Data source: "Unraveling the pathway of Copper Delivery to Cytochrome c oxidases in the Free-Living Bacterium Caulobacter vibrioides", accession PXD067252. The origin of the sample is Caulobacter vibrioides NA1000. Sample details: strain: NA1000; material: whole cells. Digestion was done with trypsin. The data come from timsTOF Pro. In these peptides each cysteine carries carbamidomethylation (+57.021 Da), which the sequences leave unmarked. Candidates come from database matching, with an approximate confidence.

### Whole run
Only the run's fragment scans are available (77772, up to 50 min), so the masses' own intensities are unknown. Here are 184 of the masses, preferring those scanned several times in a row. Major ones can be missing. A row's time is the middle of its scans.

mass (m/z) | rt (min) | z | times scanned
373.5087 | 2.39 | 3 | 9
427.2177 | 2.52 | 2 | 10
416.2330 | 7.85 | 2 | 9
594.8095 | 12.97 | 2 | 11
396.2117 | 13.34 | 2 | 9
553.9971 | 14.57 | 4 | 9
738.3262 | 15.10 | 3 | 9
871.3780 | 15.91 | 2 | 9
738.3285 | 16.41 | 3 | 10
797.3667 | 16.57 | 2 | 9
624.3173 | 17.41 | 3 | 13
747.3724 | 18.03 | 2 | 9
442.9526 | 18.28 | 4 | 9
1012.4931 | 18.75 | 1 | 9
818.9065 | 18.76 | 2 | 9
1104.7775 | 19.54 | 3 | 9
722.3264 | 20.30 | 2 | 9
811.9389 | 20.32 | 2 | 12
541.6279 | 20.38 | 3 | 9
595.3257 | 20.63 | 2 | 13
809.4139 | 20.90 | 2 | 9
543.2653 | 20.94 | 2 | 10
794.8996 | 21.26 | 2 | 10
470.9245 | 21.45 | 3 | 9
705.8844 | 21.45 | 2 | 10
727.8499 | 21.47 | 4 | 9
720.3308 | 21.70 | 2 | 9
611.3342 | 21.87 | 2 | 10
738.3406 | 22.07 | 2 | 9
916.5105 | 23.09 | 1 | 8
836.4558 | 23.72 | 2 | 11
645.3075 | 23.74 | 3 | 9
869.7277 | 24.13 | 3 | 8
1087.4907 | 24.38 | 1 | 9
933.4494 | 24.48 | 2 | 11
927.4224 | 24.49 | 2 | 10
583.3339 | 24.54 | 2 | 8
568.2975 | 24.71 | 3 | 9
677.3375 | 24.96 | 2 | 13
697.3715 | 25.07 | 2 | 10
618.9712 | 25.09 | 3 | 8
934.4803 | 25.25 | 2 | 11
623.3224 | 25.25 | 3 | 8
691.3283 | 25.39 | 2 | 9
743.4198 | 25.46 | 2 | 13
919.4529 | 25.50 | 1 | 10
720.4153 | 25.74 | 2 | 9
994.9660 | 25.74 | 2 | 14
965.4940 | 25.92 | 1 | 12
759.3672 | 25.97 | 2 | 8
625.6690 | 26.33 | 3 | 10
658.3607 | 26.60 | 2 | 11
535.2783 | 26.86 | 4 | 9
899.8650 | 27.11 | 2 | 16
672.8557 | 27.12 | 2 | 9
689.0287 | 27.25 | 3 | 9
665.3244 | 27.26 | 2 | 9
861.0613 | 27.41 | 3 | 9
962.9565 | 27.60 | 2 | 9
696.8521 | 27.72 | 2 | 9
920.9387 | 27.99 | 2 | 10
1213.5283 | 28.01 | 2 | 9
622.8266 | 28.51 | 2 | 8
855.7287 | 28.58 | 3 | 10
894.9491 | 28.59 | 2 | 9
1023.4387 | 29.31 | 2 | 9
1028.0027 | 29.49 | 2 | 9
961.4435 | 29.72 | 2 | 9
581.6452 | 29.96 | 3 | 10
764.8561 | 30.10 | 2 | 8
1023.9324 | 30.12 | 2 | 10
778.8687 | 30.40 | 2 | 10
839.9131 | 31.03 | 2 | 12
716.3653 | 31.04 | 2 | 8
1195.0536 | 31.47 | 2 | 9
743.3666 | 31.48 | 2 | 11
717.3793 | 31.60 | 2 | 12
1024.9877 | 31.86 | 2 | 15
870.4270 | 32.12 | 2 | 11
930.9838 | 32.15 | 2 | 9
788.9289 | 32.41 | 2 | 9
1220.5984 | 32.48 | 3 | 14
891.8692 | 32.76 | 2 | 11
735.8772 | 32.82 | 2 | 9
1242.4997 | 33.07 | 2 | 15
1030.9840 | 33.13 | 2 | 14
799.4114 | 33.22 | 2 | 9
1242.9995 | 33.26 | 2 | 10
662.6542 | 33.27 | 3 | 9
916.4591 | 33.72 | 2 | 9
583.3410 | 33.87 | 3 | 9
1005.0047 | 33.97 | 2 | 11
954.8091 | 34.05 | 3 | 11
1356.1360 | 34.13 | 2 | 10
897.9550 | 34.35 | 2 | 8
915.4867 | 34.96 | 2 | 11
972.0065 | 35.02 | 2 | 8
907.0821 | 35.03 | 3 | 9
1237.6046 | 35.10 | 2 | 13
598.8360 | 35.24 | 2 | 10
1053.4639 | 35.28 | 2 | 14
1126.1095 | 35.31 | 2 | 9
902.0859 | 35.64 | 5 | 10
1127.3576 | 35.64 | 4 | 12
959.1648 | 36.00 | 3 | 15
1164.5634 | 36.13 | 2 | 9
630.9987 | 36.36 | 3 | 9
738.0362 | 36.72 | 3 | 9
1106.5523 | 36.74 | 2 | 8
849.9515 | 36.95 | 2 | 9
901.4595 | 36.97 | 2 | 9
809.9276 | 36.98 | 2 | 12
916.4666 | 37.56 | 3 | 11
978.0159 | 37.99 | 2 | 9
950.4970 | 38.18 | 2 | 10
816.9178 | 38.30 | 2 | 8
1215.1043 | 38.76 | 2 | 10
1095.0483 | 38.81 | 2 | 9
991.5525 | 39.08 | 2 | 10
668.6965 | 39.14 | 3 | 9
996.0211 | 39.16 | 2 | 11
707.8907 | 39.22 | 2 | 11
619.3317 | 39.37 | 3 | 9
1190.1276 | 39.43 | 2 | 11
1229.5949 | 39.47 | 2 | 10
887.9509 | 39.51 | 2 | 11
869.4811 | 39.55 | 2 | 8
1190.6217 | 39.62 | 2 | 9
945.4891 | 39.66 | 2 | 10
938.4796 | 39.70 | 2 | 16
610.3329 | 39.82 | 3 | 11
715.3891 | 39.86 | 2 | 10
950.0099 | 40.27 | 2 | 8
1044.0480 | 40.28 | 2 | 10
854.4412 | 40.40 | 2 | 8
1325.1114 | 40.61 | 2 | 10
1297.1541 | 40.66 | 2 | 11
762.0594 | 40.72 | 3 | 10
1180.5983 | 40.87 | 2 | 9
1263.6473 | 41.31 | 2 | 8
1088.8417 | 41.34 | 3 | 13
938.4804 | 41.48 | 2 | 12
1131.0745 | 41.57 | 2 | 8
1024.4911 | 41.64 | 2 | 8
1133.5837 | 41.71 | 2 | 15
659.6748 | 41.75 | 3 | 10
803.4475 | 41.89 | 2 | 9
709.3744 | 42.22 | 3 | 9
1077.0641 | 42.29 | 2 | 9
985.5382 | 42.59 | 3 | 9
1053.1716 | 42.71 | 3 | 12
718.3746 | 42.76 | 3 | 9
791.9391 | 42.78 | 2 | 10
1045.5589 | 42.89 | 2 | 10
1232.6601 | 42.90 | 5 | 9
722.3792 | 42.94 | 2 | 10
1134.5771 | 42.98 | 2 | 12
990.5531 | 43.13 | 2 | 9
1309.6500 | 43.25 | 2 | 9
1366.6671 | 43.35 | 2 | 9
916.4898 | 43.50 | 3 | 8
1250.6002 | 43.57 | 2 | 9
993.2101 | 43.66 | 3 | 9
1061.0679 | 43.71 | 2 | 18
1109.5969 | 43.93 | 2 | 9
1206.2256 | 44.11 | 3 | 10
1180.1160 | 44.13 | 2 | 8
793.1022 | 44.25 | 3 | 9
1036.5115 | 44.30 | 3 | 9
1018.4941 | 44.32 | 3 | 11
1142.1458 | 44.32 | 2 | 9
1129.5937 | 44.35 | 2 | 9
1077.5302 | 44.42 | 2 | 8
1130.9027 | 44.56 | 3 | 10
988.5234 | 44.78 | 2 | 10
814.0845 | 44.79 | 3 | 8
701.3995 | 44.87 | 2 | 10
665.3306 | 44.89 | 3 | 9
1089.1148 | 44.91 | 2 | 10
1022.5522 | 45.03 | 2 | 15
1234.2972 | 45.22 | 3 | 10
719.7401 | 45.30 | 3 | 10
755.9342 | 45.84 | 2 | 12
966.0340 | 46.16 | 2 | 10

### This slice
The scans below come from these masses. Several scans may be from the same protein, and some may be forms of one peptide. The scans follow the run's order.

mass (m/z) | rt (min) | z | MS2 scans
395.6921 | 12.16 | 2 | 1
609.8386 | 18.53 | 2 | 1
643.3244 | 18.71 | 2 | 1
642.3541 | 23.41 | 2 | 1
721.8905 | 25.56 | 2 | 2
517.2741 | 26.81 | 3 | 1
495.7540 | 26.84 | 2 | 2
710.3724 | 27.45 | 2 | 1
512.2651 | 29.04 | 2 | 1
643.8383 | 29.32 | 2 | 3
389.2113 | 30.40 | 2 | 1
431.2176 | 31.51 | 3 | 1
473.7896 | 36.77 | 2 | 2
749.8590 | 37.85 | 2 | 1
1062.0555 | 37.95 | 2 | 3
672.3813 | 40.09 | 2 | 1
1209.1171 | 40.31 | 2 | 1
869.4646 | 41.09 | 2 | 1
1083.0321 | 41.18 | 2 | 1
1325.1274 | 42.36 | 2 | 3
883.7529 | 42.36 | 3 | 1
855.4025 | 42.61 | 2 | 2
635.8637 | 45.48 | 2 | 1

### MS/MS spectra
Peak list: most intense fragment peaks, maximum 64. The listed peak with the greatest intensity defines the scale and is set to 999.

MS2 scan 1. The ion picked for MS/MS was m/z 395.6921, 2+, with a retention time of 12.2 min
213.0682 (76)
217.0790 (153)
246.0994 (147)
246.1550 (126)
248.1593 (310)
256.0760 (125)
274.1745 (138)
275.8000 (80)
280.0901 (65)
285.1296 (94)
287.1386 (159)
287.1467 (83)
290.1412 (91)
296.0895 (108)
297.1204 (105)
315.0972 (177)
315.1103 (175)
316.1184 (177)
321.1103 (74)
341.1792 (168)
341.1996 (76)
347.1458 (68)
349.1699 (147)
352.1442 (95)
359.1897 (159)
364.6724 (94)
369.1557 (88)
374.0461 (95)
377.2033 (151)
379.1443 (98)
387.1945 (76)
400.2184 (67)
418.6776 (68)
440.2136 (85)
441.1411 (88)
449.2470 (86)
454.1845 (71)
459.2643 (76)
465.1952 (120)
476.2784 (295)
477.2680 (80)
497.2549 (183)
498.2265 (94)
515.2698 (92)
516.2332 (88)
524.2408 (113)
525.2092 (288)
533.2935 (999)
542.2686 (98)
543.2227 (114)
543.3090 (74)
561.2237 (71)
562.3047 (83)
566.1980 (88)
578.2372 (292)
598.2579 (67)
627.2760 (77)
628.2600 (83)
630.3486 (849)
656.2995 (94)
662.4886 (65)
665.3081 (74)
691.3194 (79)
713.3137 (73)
Proposed sequence: CPGVETK
Confidence: 0.99
From: Ribosome maturation factor RimM (rimM, Q9A2B4)
Peak annotations:
  248.1593 y2
  377.2033 y3
  476.2784 y4
  533.2935 y5
  630.3486 y6
  315.1103 b3
  543.2227 b5
  359.1897 y3-H2O
  525.2092 b5-H2O

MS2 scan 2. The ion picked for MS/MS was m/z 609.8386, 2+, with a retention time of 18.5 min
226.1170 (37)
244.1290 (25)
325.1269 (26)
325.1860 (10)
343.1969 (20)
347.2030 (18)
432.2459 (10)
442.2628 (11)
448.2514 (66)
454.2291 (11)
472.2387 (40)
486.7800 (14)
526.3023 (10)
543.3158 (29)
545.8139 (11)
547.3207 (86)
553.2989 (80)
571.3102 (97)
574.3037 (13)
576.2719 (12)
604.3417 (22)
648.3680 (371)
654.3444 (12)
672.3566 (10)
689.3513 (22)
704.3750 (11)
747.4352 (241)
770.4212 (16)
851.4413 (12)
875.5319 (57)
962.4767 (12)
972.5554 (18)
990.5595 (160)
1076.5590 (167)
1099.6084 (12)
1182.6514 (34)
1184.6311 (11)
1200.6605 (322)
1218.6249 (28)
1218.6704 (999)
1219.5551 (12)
Proposed sequence: EVDKVTVTATR
Confidence: 0.99
From: TonB-dependent outer membrane channel HutA (hutA, A0A0H3CA06)
Peak annotations:
  347.2030 y3
  448.2514 y4
  547.3207 y5
  648.3680 y6
  747.4352 y7
  875.5319 y8
  990.5595 y9
  472.2387 b4
  571.3102 b5
  672.3566 b6
  972.5554 y9-H2O
  486.7800 y9-H2O²⁺
  454.2291 b4-H2O
  553.2989 b5-H2O
  654.3444 b6-H2O
  543.3158 a5
  1218.6704 p
  244.1290 int DK
  343.1969 int VDK
  442.2628 int VDKV

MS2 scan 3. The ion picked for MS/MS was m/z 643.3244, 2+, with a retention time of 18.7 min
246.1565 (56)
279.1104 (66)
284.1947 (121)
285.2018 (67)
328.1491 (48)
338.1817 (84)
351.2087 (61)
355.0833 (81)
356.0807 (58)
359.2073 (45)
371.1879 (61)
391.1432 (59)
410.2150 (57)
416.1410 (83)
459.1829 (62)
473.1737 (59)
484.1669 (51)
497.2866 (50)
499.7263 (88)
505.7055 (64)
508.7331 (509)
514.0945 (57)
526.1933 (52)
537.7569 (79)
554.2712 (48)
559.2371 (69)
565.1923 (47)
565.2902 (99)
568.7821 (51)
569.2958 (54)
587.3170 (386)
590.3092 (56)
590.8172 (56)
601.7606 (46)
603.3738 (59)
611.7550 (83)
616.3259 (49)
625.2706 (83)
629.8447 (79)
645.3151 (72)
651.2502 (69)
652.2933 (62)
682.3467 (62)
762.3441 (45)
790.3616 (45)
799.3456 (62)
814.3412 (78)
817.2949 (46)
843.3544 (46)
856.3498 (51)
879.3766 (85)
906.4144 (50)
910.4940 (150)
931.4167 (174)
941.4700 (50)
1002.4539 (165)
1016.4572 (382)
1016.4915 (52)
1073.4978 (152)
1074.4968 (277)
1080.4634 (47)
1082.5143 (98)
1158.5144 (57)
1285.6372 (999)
Proposed sequence: VLAADDNPTNQK
Confidence: 0.90
From: Sensory/regulatory protein RpfC (CCNA_03326, A0A0H3CC19)
Peak annotations:
  587.3170 y5
  931.4167 y8
  1002.4539 y9
  1073.4978 y10
  284.1947 b3
  1285.6372 p

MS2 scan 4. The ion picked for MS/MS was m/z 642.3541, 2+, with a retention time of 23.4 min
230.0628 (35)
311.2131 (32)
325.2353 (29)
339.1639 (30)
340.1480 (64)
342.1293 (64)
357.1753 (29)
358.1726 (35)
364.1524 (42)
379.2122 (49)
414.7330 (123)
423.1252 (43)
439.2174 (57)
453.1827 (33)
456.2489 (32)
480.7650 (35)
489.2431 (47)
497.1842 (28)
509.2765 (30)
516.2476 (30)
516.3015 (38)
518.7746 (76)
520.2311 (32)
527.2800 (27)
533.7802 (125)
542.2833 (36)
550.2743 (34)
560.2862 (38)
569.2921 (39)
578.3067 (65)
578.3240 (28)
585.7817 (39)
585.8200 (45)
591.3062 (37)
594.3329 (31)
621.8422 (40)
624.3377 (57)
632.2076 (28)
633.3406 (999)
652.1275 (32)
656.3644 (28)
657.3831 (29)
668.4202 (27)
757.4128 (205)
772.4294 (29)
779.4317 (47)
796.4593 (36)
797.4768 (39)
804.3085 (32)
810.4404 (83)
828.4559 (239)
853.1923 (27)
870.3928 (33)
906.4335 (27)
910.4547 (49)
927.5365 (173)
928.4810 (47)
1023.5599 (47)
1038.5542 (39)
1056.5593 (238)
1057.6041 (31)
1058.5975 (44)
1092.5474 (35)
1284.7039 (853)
Proposed sequence: QVEVALRPEDK
Confidence: 0.99
From: Cyclohexanone monooxygenase (CCNA_01410, A0A0H3C9A6)
Peak annotations:
  757.4128 y6
  379.2122 y6²⁺
  828.4559 y7
  414.7330 y7²⁺
  927.5365 y8
  1056.5593 y9
  578.3240 y10²⁺
  357.1753 b3
  456.2489 b4
  527.2800 b5
  796.4593 b7
  569.2921 b10²⁺
  810.4404 y7-H2O
  1038.5542 y9-H2O
  339.1639 b3-H2O
  340.1480 b3-NH3
  439.2174 b4-NH3
  509.2765 b5-H2O
  779.4317 b7-NH3
  560.2862 b10-H2O²⁺
  633.3406 p-H2O²⁺
  342.1293 int PED

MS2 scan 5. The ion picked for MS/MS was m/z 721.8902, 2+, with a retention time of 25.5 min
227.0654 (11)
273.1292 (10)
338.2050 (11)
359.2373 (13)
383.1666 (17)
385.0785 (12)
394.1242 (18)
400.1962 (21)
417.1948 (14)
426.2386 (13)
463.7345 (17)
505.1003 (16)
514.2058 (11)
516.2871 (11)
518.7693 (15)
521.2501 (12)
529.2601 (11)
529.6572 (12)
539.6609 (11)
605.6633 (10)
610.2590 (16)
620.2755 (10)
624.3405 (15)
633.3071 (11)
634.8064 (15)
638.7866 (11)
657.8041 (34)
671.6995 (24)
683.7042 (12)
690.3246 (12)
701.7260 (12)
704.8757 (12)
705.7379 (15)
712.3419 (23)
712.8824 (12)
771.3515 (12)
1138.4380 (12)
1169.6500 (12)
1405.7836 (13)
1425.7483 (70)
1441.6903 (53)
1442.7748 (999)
Proposed sequence: RQDGSPALTIASAR
Confidence: 0.60
From: Ribosome maturation factor RimM (rimM, Q9A2B4), if the peptide is right
Peak annotations:
  400.1962 b3
  712.3419 b7
  463.7345 b9²⁺
  383.1666 b3-NH3
  712.8824 p-H2O²⁺
  1442.7748 p

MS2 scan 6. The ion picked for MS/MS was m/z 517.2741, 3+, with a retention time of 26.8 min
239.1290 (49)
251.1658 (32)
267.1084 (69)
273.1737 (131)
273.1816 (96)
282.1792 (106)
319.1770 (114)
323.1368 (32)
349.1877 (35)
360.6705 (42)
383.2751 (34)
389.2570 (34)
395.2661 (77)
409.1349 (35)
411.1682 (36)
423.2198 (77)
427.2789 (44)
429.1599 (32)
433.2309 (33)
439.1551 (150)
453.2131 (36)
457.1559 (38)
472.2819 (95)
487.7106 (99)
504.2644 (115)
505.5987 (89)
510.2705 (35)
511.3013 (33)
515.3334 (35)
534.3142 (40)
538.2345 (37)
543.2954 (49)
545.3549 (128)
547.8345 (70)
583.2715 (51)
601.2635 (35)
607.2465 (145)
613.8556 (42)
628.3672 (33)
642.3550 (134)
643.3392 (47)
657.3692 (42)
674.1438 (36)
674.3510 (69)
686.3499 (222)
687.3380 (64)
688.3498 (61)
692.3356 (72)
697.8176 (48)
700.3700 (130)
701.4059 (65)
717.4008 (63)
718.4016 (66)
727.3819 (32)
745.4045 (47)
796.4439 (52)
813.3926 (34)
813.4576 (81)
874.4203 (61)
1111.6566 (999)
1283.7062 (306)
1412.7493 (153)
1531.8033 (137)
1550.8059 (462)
Proposed sequence: HEGDPALLGDTIRR
Confidence: 0.99
From: AraC-family transcriptional regulator (CCNA_02611, A0A0H3CCK2)
Peak annotations:
  545.3549 y4
  273.1816 y4²⁺
  717.4008 y6
  472.2819 y8²⁺
  1111.6566 y10
  613.8556 y11²⁺
  1283.7062 y12
  642.3550 y12²⁺
  1412.7493 y13
  267.1084 b2
  439.1551 b4
  607.2465 b6
  360.6705 b7²⁺
  688.3498 b13²⁺
  427.2789 y3-NH3
  700.3700 y6-NH3
  813.4576 y7-NH3
  282.1792 int PAL
  395.2661 int PALL

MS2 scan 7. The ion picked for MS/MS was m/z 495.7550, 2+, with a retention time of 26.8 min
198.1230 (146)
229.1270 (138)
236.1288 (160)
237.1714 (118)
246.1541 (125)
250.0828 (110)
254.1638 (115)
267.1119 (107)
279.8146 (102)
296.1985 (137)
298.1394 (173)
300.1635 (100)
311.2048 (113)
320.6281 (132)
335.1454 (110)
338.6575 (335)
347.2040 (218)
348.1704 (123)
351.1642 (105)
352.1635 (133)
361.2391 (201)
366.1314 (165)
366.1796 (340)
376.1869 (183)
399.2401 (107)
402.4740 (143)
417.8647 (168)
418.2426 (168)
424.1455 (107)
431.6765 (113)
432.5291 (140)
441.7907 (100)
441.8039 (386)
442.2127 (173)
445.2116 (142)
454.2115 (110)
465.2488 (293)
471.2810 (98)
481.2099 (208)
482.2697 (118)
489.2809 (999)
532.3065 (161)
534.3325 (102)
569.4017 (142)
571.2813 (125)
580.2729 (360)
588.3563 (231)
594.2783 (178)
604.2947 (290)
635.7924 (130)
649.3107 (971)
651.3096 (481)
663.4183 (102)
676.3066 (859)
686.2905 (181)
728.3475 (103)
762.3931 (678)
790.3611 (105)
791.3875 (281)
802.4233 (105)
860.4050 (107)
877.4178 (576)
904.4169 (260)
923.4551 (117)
Proposed sequence: LDLCAATAR
Confidence: 0.99
From: AraC-family transcriptional regulator (CCNA_02611, A0A0H3CCK2)
Peak annotations:
  246.1541 y2
  347.2040 y3
  418.2426 y4
  489.2809 y5
  649.3107 y6
  762.3931 y7
  877.4178 y8
  229.1270 y2-NH3
  860.4050 y8-NH3

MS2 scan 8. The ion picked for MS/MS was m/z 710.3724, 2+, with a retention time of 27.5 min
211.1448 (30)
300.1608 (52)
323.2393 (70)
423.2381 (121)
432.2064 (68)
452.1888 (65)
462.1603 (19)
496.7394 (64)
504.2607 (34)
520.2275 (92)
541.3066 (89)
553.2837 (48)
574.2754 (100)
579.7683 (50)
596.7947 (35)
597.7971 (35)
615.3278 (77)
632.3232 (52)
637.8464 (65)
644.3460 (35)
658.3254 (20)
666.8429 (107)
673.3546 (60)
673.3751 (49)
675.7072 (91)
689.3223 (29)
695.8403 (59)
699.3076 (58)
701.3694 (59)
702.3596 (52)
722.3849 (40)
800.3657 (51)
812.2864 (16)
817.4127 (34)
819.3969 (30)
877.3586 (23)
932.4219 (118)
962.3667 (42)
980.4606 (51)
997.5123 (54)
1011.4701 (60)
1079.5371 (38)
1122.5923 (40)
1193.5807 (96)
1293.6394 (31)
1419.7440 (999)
Proposed sequence: KVLFDQHEFTR
Confidence: 0.90
From: Cyclohexanone monooxygenase (CCNA_01410, A0A0H3C9A6)
Peak annotations:
  423.2381 y3
  932.4219 y7
  596.7947 y9²⁺
  997.5123 b8
  800.3657 y6-NH3
  211.1448 b2-NH3
  323.2393 b3-H2O
  701.3694 p-H2O²⁺
  1419.7440 p

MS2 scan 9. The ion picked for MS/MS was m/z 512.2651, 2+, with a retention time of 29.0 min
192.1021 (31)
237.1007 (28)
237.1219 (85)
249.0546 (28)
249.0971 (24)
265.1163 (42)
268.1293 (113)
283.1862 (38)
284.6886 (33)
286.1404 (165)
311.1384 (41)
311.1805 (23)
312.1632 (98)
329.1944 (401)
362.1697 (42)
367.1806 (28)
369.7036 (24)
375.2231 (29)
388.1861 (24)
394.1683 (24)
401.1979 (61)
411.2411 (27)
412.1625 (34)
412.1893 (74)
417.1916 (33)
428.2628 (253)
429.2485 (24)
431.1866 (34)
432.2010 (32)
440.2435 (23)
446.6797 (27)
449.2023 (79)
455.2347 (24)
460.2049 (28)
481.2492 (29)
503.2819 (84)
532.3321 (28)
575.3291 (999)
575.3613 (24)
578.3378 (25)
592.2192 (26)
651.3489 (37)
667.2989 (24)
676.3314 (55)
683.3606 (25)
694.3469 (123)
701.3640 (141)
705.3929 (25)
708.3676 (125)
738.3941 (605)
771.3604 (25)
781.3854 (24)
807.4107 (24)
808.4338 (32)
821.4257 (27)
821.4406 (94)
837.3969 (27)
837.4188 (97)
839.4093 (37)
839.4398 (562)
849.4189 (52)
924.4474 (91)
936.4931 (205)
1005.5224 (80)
Proposed sequence: SPTYFVPGR
Confidence: 0.99
From: Cyclohexanone monooxygenase (CCNA_01410, A0A0H3C9A6)
Peak annotations:
  329.1944 y3
  428.2628 y4
  575.3291 y5
  738.3941 y6
  369.7036 y6²⁺
  839.4398 y7
  936.4931 y8
  286.1404 b3
  449.2023 b4
  849.4189 b8
  311.1805 y3-H2O
  312.1632 y3-NH3
  411.2411 y4-NH3
  821.4257 y7-H2O
  268.1293 b3-H2O
  431.1866 b4-H2O
  237.1219 int TY-CO
  265.1163 int TY
  311.1384 int YF
  362.1697 int PTY
  412.1893 int TYF

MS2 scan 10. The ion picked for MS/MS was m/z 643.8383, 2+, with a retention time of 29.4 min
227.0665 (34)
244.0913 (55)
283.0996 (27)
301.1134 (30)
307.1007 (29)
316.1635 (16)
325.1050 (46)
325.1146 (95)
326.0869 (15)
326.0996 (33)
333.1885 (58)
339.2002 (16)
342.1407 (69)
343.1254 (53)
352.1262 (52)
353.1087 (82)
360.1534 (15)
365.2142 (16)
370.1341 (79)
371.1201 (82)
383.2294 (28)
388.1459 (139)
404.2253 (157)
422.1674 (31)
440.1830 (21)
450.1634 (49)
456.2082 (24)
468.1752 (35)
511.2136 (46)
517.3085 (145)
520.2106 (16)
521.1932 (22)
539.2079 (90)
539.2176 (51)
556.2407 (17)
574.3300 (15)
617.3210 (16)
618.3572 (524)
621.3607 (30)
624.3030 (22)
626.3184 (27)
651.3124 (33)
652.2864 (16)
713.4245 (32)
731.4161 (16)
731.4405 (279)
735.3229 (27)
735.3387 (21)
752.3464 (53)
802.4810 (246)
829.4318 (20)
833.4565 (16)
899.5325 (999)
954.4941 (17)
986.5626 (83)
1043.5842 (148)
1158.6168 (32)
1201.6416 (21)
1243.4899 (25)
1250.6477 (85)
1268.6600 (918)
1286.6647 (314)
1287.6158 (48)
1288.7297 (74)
Proposed sequence: QDGSPALTIASAR
Confidence: 0.99
From: Ribosome maturation factor RimM (rimM, Q9A2B4)
Peak annotations:
  333.1885 y3
  404.2253 y4
  517.3085 y5
  618.3572 y6
  731.4405 y7
  802.4810 y8
  899.5325 y9
  986.5626 y10
  1043.5842 y11
  1158.6168 y12
  244.0913 b2
  301.1134 b3
  388.1459 b4
  556.2407 b6
  954.4941 b10
  316.1635 y3-NH3
  713.4245 y7-H2O
  227.0665 b2-NH3
  283.0996 b3-H2O
  370.1341 b4-H2O
  371.1201 b4-NH3
  468.1752 b5-NH3
  539.2079 b6-NH3
  651.3124 b7-H2O
  652.2864 b7-NH3
  360.1534 a4
  1286.6647 p
  383.2294 int PALT

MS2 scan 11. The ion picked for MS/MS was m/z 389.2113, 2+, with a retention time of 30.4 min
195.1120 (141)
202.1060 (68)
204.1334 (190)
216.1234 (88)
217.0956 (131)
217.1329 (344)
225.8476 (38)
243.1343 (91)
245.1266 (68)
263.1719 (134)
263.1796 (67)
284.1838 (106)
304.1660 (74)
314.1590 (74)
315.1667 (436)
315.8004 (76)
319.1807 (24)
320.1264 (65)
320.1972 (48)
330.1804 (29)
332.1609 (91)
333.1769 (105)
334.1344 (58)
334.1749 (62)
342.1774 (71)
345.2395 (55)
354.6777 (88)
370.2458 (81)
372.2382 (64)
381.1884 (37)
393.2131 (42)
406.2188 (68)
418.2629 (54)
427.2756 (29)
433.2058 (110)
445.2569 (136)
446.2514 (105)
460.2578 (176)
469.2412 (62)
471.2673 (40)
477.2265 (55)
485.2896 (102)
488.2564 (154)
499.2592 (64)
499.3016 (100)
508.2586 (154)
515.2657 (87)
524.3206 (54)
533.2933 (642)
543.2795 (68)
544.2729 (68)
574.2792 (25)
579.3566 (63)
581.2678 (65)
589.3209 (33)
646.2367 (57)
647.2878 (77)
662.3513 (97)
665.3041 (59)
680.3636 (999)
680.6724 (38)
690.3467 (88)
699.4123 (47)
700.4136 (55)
Proposed sequence: PFSLEGK
Confidence: 0.90
From: 2-dehydro-3-deoxy-D-gluconate 5-dehydrogenase (CCNA_01559, A0A0H3C8A2)
Peak annotations:
  204.1334 y2
  333.1769 y3
  533.2933 y5
  680.3636 y6
  245.1266 b2
  332.1609 b3
  574.2792 b5
  315.1667 y3-H2O
  662.3513 y6-H2O
  217.1329 a2
  304.1660 a3
  243.1343 int LE

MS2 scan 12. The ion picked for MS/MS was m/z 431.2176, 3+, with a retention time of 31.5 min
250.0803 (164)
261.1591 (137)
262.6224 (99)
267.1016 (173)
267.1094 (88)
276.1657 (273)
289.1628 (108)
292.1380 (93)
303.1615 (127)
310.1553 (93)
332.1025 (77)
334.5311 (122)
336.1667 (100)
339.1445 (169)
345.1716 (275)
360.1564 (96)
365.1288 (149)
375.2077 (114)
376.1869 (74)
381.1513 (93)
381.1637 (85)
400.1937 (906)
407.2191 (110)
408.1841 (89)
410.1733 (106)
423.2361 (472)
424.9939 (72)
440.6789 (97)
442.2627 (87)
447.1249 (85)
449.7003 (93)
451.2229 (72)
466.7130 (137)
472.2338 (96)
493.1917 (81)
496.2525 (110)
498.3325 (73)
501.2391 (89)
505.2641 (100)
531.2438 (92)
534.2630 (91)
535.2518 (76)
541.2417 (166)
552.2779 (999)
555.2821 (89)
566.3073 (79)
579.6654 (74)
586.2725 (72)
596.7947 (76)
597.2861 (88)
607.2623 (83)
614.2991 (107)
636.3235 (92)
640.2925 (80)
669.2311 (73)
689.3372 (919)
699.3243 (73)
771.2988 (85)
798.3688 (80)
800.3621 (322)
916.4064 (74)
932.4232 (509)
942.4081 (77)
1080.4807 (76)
Compared with scan 8, this peptide measures about 128.10 Da lighter. Recurring here: scan 8's y3, y7 and y9²⁺.
Proposed sequence: VLFDQHEFTR
Confidence: 0.99
From: Cyclohexanone monooxygenase (CCNA_01410, A0A0H3C9A6)
Peak annotations:
  276.1657 y2
  423.2361 y3
  552.2779 y4
  689.3372 y5
  345.1716 y5²⁺
  932.4232 y7
  466.7130 y7²⁺
  596.7947 y9²⁺
  534.2630 y4-H2O
  535.2518 y4-NH3
  336.1667 y5-H2O²⁺
  800.3621 y6-NH3
  400.1937 y6-H2O²⁺
  531.2438 y8-H2O²⁺
  261.1591 int LF
  267.1094 int HE
  376.1869 int LFD
  381.1513 int DQH

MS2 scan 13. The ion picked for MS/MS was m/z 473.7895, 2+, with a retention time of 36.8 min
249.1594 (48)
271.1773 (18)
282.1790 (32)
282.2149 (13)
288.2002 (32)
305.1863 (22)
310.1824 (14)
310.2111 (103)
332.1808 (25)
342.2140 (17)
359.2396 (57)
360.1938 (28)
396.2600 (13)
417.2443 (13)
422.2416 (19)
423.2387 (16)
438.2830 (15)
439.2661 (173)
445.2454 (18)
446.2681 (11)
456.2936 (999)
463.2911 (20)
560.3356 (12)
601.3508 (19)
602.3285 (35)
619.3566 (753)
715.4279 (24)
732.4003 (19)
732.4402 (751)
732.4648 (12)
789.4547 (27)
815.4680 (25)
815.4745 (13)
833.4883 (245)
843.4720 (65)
Proposed sequence: LTLYPALR
Confidence: 0.99
From: TonB-dependent outer membrane channel HutA (hutA, A0A0H3CA06)
Peak annotations:
  288.2002 y2
  359.2396 y3
  456.2936 y4
  619.3566 y5
  310.1824 y5²⁺
  732.4402 y6
  833.4883 y7
  417.2443 y7²⁺
  271.1773 y2-NH3
  342.2140 y3-NH3
  438.2830 y4-H2O
  439.2661 y4-NH3
  602.3285 y5-NH3
  815.4745 y7-H2O
  310.2111 b3-H2O
  282.1790 int PAL
  445.2454 int LYPA

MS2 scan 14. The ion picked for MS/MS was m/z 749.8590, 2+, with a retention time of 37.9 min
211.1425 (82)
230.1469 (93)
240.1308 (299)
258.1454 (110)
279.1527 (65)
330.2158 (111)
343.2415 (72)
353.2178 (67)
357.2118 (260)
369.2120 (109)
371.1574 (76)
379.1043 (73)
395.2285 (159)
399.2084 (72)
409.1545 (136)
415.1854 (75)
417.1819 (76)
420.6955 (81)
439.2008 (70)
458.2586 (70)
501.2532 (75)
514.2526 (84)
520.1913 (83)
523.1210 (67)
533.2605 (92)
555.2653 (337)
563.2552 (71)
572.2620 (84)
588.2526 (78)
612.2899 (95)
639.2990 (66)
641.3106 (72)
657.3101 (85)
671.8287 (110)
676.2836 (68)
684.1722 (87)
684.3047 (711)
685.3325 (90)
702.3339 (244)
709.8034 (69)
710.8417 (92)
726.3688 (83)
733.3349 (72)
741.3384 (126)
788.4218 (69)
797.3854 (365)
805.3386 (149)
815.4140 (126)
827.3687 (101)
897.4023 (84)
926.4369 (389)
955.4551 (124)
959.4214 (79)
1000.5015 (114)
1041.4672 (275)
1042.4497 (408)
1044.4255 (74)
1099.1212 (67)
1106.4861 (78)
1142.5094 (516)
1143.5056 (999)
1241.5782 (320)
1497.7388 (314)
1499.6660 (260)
Proposed sequence: ASVVTDEIECFTK
Confidence: 0.99
From: Cyclohexanone monooxygenase (CCNA_01410, A0A0H3C9A6)
Peak annotations:
  395.2285 y3
  555.2653 y4
  684.3047 y5
  797.3854 y6
  926.4369 y7
  1041.4672 y8
  1142.5094 y9
  1241.5782 y10
  258.1454 b3
  357.2118 b4
  458.2586 b5
  702.3339 b7
  815.4140 b8
  612.2899 y10-H2O²⁺
  240.1308 b3-H2O
  230.1469 a3
  741.3384 p-NH3²⁺
  409.1545 int CFT

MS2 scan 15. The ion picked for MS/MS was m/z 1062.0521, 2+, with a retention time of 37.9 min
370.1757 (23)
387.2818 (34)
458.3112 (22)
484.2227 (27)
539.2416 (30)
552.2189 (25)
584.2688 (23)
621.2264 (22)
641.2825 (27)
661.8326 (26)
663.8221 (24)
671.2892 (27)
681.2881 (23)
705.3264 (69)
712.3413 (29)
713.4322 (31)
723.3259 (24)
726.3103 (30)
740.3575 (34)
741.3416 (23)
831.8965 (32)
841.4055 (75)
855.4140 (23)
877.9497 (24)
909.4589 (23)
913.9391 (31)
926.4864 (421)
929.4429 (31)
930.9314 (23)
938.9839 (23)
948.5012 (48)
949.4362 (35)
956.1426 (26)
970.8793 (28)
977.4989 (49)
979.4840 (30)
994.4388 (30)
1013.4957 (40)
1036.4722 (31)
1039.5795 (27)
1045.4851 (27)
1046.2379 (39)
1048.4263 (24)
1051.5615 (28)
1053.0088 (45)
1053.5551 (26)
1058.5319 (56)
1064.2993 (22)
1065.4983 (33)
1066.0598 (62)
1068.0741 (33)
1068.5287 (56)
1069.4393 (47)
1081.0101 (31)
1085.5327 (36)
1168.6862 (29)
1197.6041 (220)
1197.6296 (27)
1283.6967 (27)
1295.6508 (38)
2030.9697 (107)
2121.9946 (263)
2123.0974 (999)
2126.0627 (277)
Proposed sequence: VASNPDGVTSGVIPGGPCAVLR
Confidence: 0.90
From: AraC-family transcriptional regulator (CCNA_02611, A0A0H3CCK2)
Peak annotations:
  458.3112 y4
  926.4864 y9
  1039.5795 y10
  584.2688 b6
  641.2825 b7
  740.3575 b8
  841.4055 b9
  1197.6041 b13
  909.4589 y9-NH3
  723.3259 b8-NH3
  1053.5551 p-NH3²⁺
  2123.0974 p

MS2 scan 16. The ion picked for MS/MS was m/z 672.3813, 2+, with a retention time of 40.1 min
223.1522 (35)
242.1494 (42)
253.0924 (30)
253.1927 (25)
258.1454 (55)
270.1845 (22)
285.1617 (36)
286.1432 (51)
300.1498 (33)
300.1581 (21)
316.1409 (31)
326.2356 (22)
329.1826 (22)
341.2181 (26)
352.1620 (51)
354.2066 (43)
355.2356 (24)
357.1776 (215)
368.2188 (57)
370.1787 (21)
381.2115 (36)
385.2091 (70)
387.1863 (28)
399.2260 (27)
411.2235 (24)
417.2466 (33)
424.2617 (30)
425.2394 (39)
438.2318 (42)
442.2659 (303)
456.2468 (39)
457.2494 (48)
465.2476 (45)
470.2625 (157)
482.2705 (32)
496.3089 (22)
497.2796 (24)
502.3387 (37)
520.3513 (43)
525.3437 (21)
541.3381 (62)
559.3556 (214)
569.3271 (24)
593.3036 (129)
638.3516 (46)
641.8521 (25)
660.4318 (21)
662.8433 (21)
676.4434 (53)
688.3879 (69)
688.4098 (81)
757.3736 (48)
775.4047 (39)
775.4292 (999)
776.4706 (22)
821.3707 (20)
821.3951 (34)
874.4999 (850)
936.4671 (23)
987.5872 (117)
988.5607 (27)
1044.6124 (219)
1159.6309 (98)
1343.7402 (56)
Proposed sequence: ALDGLVSEGLLTR
Confidence: 0.99
From: GntR-family transcriptional regulator (CCNA_00454, A0A0H3C5X5)
Peak annotations:
  502.3387 y4
  559.3556 y5
  688.3879 y6
  775.4292 y7
  874.4999 y8
  987.5872 y9
  1044.6124 y10
  1159.6309 y11
  300.1581 b3
  357.1776 b4
  470.2625 b5
  569.3271 b6
  541.3381 y5-H2O
  638.3516 b7-H2O
  329.1826 a4
  442.2659 a5
  385.2091 int DGLV
  387.1863 int SEGL
  399.2260 int LDGL

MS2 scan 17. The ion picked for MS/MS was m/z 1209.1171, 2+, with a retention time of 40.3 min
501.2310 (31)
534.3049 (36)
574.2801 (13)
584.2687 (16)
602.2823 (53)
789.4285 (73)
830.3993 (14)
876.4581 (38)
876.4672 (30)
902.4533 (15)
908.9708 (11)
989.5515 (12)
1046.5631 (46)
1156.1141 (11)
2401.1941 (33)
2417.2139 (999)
Proposed sequence: SEGQVTPEESLTLGLSPGTPVYR
Confidence: 0.90
From: GntR-family transcriptional regulator (CCNA_00454, A0A0H3C5X5)
Peak annotations:
  534.3049 y4
  789.4285 y7
  876.4581 y8
  989.5515 y9
  1046.5631 y10
  501.2310 b5
  602.2823 b6
  584.2687 b6-H2O
  2417.2139 p

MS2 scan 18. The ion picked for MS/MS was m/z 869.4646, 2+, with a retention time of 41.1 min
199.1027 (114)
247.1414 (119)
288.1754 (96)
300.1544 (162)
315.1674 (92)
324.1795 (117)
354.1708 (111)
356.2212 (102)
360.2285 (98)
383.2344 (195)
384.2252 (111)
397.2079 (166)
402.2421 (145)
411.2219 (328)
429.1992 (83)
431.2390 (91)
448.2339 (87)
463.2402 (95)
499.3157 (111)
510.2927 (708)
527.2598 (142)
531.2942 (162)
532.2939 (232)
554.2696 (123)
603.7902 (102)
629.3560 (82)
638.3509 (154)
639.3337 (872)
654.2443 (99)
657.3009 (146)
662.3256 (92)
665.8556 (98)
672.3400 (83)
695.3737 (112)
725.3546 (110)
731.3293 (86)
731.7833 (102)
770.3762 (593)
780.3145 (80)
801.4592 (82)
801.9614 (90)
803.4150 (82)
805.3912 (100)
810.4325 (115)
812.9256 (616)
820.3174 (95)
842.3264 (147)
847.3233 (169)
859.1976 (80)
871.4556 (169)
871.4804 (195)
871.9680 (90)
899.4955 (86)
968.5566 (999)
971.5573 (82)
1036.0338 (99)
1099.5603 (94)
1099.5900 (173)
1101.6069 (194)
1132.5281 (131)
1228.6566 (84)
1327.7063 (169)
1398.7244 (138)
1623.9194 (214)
Proposed sequence: unassigned
Seems to contain ions of: IPEAVQMPNLIEVQR, charge 2, m/z 868.97; its peaks: b4 411.2219, b5 510.2927, b6 638.3509, y8 968.5566, y9 1099.5900

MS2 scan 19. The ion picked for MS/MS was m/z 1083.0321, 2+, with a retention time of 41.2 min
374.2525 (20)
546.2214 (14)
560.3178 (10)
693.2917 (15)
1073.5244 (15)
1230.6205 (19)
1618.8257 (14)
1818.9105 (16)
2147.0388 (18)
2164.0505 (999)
Proposed sequence: no confident match
Seems to contain ions of: MVDAEFAGIWQQVEADKAR, charge 2, m/z 1082.53; its peaks: y3 374.2525, b5 546.2214, y5 560.3178, b6 693.2917, y10 1230.6205, y14 1618.8257, y16 1818.9105

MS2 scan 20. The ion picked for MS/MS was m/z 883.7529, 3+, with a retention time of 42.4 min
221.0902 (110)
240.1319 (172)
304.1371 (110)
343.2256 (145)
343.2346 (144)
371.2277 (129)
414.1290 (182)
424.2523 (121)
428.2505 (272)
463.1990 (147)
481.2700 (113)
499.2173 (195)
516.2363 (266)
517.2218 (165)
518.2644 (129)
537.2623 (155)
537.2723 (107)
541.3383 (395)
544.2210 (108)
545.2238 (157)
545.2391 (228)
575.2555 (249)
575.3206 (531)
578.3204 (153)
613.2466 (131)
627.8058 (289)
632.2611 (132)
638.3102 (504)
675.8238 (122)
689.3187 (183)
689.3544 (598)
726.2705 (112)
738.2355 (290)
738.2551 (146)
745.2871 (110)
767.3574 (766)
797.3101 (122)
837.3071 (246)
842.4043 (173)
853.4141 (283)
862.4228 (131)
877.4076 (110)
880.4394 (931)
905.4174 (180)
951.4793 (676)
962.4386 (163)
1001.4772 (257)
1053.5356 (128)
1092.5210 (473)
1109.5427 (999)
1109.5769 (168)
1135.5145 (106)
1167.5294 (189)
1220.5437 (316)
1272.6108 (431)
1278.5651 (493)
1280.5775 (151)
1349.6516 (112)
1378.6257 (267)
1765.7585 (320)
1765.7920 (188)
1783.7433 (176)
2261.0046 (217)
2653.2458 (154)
Proposed sequence: VSAIGLGCM(+15.99)GMGQVYGTALETGDAFK
Confidence: 0.95
From: Aldo/keto reductase family protein (CCNA_03097, A0A0H3CCD3)
Peak annotations:
  537.2623 y5
  638.3102 y6
  767.3574 y7
  880.4394 y8
  951.4793 y9
  1109.5427 y11
  1272.6108 y12
  371.2277 b4
  428.2505 b5
  541.3383 b6
  905.4174 b9
  962.4386 b10
  1278.5651 b13
  862.4228 y8-H2O
  1092.5210 y11-NH3
  627.8058 y12-H2O²⁺
  2261.0046 y22-H2O
  240.1319 b3-H2O
  343.2346 a4
  221.0902 int YG

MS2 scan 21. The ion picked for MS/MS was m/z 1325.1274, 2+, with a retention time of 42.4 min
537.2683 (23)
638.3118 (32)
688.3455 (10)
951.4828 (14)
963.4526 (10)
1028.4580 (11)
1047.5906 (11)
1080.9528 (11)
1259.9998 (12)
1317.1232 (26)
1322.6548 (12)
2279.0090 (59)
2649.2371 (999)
Proposed sequence: VSAIGLGCM(+15.99)GMGQVYGTALETGDAFK
Confidence: 0.30
Close rivals: VSAIGLGCMGM(+15.99)GQVYGTALETGDAFK [0.30]
From: Aldo/keto reductase family protein (CCNA_03097, A0A0H3CCD3), if the peptide is right
Peak annotations (top candidate):
  537.2683 y5
  638.3118 y6
  951.4828 y9
  2279.0090 y22
  2649.2371 p

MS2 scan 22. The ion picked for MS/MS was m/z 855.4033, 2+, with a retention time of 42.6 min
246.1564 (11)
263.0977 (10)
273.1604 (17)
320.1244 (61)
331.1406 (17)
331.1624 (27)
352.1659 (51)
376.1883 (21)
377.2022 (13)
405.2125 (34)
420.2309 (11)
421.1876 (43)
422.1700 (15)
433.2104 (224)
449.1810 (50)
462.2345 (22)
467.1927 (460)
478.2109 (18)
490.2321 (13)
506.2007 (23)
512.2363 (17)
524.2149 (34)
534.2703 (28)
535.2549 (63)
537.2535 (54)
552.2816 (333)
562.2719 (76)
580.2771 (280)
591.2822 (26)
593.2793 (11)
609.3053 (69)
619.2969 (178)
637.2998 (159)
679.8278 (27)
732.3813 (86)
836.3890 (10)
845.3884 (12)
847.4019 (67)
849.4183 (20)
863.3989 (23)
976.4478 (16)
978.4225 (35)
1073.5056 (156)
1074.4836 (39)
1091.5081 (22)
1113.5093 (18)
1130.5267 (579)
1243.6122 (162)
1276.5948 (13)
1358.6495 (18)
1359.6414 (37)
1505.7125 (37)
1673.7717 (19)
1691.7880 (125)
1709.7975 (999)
Proposed sequence: FGFDIGPEDLGQGMAR
Confidence: 0.99
From: Aldo/keto reductase family protein (CCNA_03097, A0A0H3CCD3)
Peak annotations:
  246.1564 y2
  377.2022 y3
  562.2719 y5
  619.2969 y6
  732.3813 y7
  847.4019 y8
  976.4478 y9
  1073.5056 y10
  537.2535 y10²⁺
  1130.5267 y11
  1243.6122 y12
  1358.6495 y13
  679.8278 y13²⁺
  1505.7125 y14
  352.1659 b3
  467.1927 b4
  580.2771 b5
  637.2998 b6
  863.3989 b8
  978.4225 b9
  1091.5081 b10
  1276.5948 b12
  1113.5093 y11-NH3
  449.1810 b4-H2O
  845.3884 b8-H2O
  552.2816 a5
  609.3053 a6
  1709.7975 p
  320.1244 int GFD
  376.1883 int FDI
  433.2104 int GFDI
  512.2363 int PEDLG

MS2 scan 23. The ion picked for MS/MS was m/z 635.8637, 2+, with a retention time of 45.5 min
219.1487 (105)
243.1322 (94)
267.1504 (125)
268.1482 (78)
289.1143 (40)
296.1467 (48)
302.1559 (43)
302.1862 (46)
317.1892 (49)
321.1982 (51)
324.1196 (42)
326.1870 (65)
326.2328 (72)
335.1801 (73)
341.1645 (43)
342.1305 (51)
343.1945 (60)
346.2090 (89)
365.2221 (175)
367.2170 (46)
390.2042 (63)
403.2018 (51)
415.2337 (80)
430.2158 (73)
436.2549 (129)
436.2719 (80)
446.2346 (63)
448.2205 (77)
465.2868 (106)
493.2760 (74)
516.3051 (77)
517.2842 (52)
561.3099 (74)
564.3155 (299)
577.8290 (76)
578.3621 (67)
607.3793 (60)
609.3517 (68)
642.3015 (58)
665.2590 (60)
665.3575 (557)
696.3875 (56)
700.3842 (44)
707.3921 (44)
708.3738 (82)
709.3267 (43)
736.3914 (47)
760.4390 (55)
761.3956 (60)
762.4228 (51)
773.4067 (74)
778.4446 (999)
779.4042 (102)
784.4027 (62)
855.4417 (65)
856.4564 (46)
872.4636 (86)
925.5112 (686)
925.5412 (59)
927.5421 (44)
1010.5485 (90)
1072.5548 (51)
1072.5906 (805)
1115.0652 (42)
Proposed sequence: VVFFLTQAFAK
Confidence: 0.99
From: 2-dehydro-3-deoxy-D-gluconate 5-dehydrogenase (CCNA_01559, A0A0H3C8A2)
Peak annotations:
  365.2221 y3
  436.2549 y4
  564.3155 y5
  665.3575 y6
  778.4446 y7
  925.5112 y8
  1072.5906 y9
  346.2090 b3
  493.2760 b4
  760.4390 y7-H2O
  465.2868 a4
  343.1945 int LTQ
  448.2205 int TQAF

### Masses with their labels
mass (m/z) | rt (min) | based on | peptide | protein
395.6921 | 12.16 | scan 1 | CPGVETK | rimM
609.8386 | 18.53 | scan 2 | EVDKVTVTATR | hutA
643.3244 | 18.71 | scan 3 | VLAADDNPTNQK | Sensory/regulatory protein RpfC (A0A0H3CC19)
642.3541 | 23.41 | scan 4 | QVEVALRPEDK | Cyclohexanone monooxygenase (A0A0H3C9A6)
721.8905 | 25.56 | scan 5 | RQDGSPALTIASAR (uncertain) | rimM, if the peptide is right
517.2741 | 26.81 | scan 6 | HEGDPALLGDTIRR | AraC-family transcriptional regulator (A0A0H3CCK2)
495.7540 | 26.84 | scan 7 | LDLCAATAR | AraC-family transcriptional regulator (A0A0H3CCK2)
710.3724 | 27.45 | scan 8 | KVLFDQHEFTR | Cyclohexanone monooxygenase (A0A0H3C9A6)
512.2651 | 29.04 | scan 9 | SPTYFVPGR | Cyclohexanone monooxygenase (A0A0H3C9A6)
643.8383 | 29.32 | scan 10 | QDGSPALTIASAR | rimM
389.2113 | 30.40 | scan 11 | PFSLEGK | 2-dehydro-3-deoxy-D-gluconate 5-dehydrogenase (A0A0H3C8A2)
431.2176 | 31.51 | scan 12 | VLFDQHEFTR | Cyclohexanone monooxygenase (A0A0H3C9A6)
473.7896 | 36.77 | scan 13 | LTLYPALR | hutA
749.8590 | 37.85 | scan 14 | ASVVTDEIECFTK | Cyclohexanone monooxygenase (A0A0H3C9A6)
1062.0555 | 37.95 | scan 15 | VASNPDGVTSGVIPGGPCAVLR | AraC-family transcriptional regulator (A0A0H3CCK2)
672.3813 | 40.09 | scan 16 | ALDGLVSEGLLTR | GntR-family transcriptional regulator (A0A0H3C5X5)
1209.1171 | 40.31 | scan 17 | SEGQVTPEESLTLGLSPGTPVYR | GntR-family transcriptional regulator (A0A0H3C5X5)
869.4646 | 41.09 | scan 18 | unknown | -
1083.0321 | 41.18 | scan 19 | unknown | -
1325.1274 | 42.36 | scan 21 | VSAIGLGCM(+15.99)GMGQVYGTALETGDAFK (only a guess) | Aldo/keto reductase family protein (A0A0H3CCD3), if the peptide is right
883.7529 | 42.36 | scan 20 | VSAIGLGCM(+15.99)GMGQVYGTALETGDAFK | Aldo/keto reductase family protein (A0A0H3CCD3)
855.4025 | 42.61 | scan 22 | FGFDIGPEDLGQGMAR | Aldo/keto reductase family protein (A0A0H3CCD3)
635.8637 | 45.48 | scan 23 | VVFFLTQAFAK | 2-dehydro-3-deoxy-D-gluconate 5-dehydrogenase (A0A0H3C8A2)

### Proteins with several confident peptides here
- Scans 1 and 10: 2 peptides of Ribosome maturation factor RimM (rimM, Q9A2B4). These scans cover residues 46-58 and 68-74 of its 193 residues. Scan 5 may belong here too.
- Scans 2 and 13: 2 peptides of TonB-dependent outer membrane channel HutA (hutA, A0A0H3CA06). These scans cover residues 35-45 and 436-443 of its 733 residues.
- Scans 4, 8, 9, 12 and 14: 5 peptides of Cyclohexanone monooxygenase (CCNA_01410, A0A0H3C9A6). These scans cover residues 220-228, 254-264, 323-335 and 429-439 of its 499 residues.
- Scans 6, 7 and 15: 3 peptides of AraC-family transcriptional regulator (CCNA_02611, A0A0H3CCK2). These scans cover residues 158-171 and 206-236 of its 296 residues.
- Scans 11 and 23: 2 peptides of 2-dehydro-3-deoxy-D-gluconate 5-dehydrogenase (CCNA_01559, A0A0H3C8A2). These scans cover residues 4-10 and 118-128 of its 255 residues.
- Scans 16 and 17: 2 peptides of GntR-family transcriptional regulator (CCNA_00454, A0A0H3C5X5). These scans cover residues 85-97 and 138-160 of its 270 residues.
- Scans 20 and 22: 2 peptides of Aldo/keto reductase family protein (CCNA_03097, A0A0H3CCD3). These scans cover residues 12-37 and 82-97 of its 333 residues. Scan 21 may belong here too.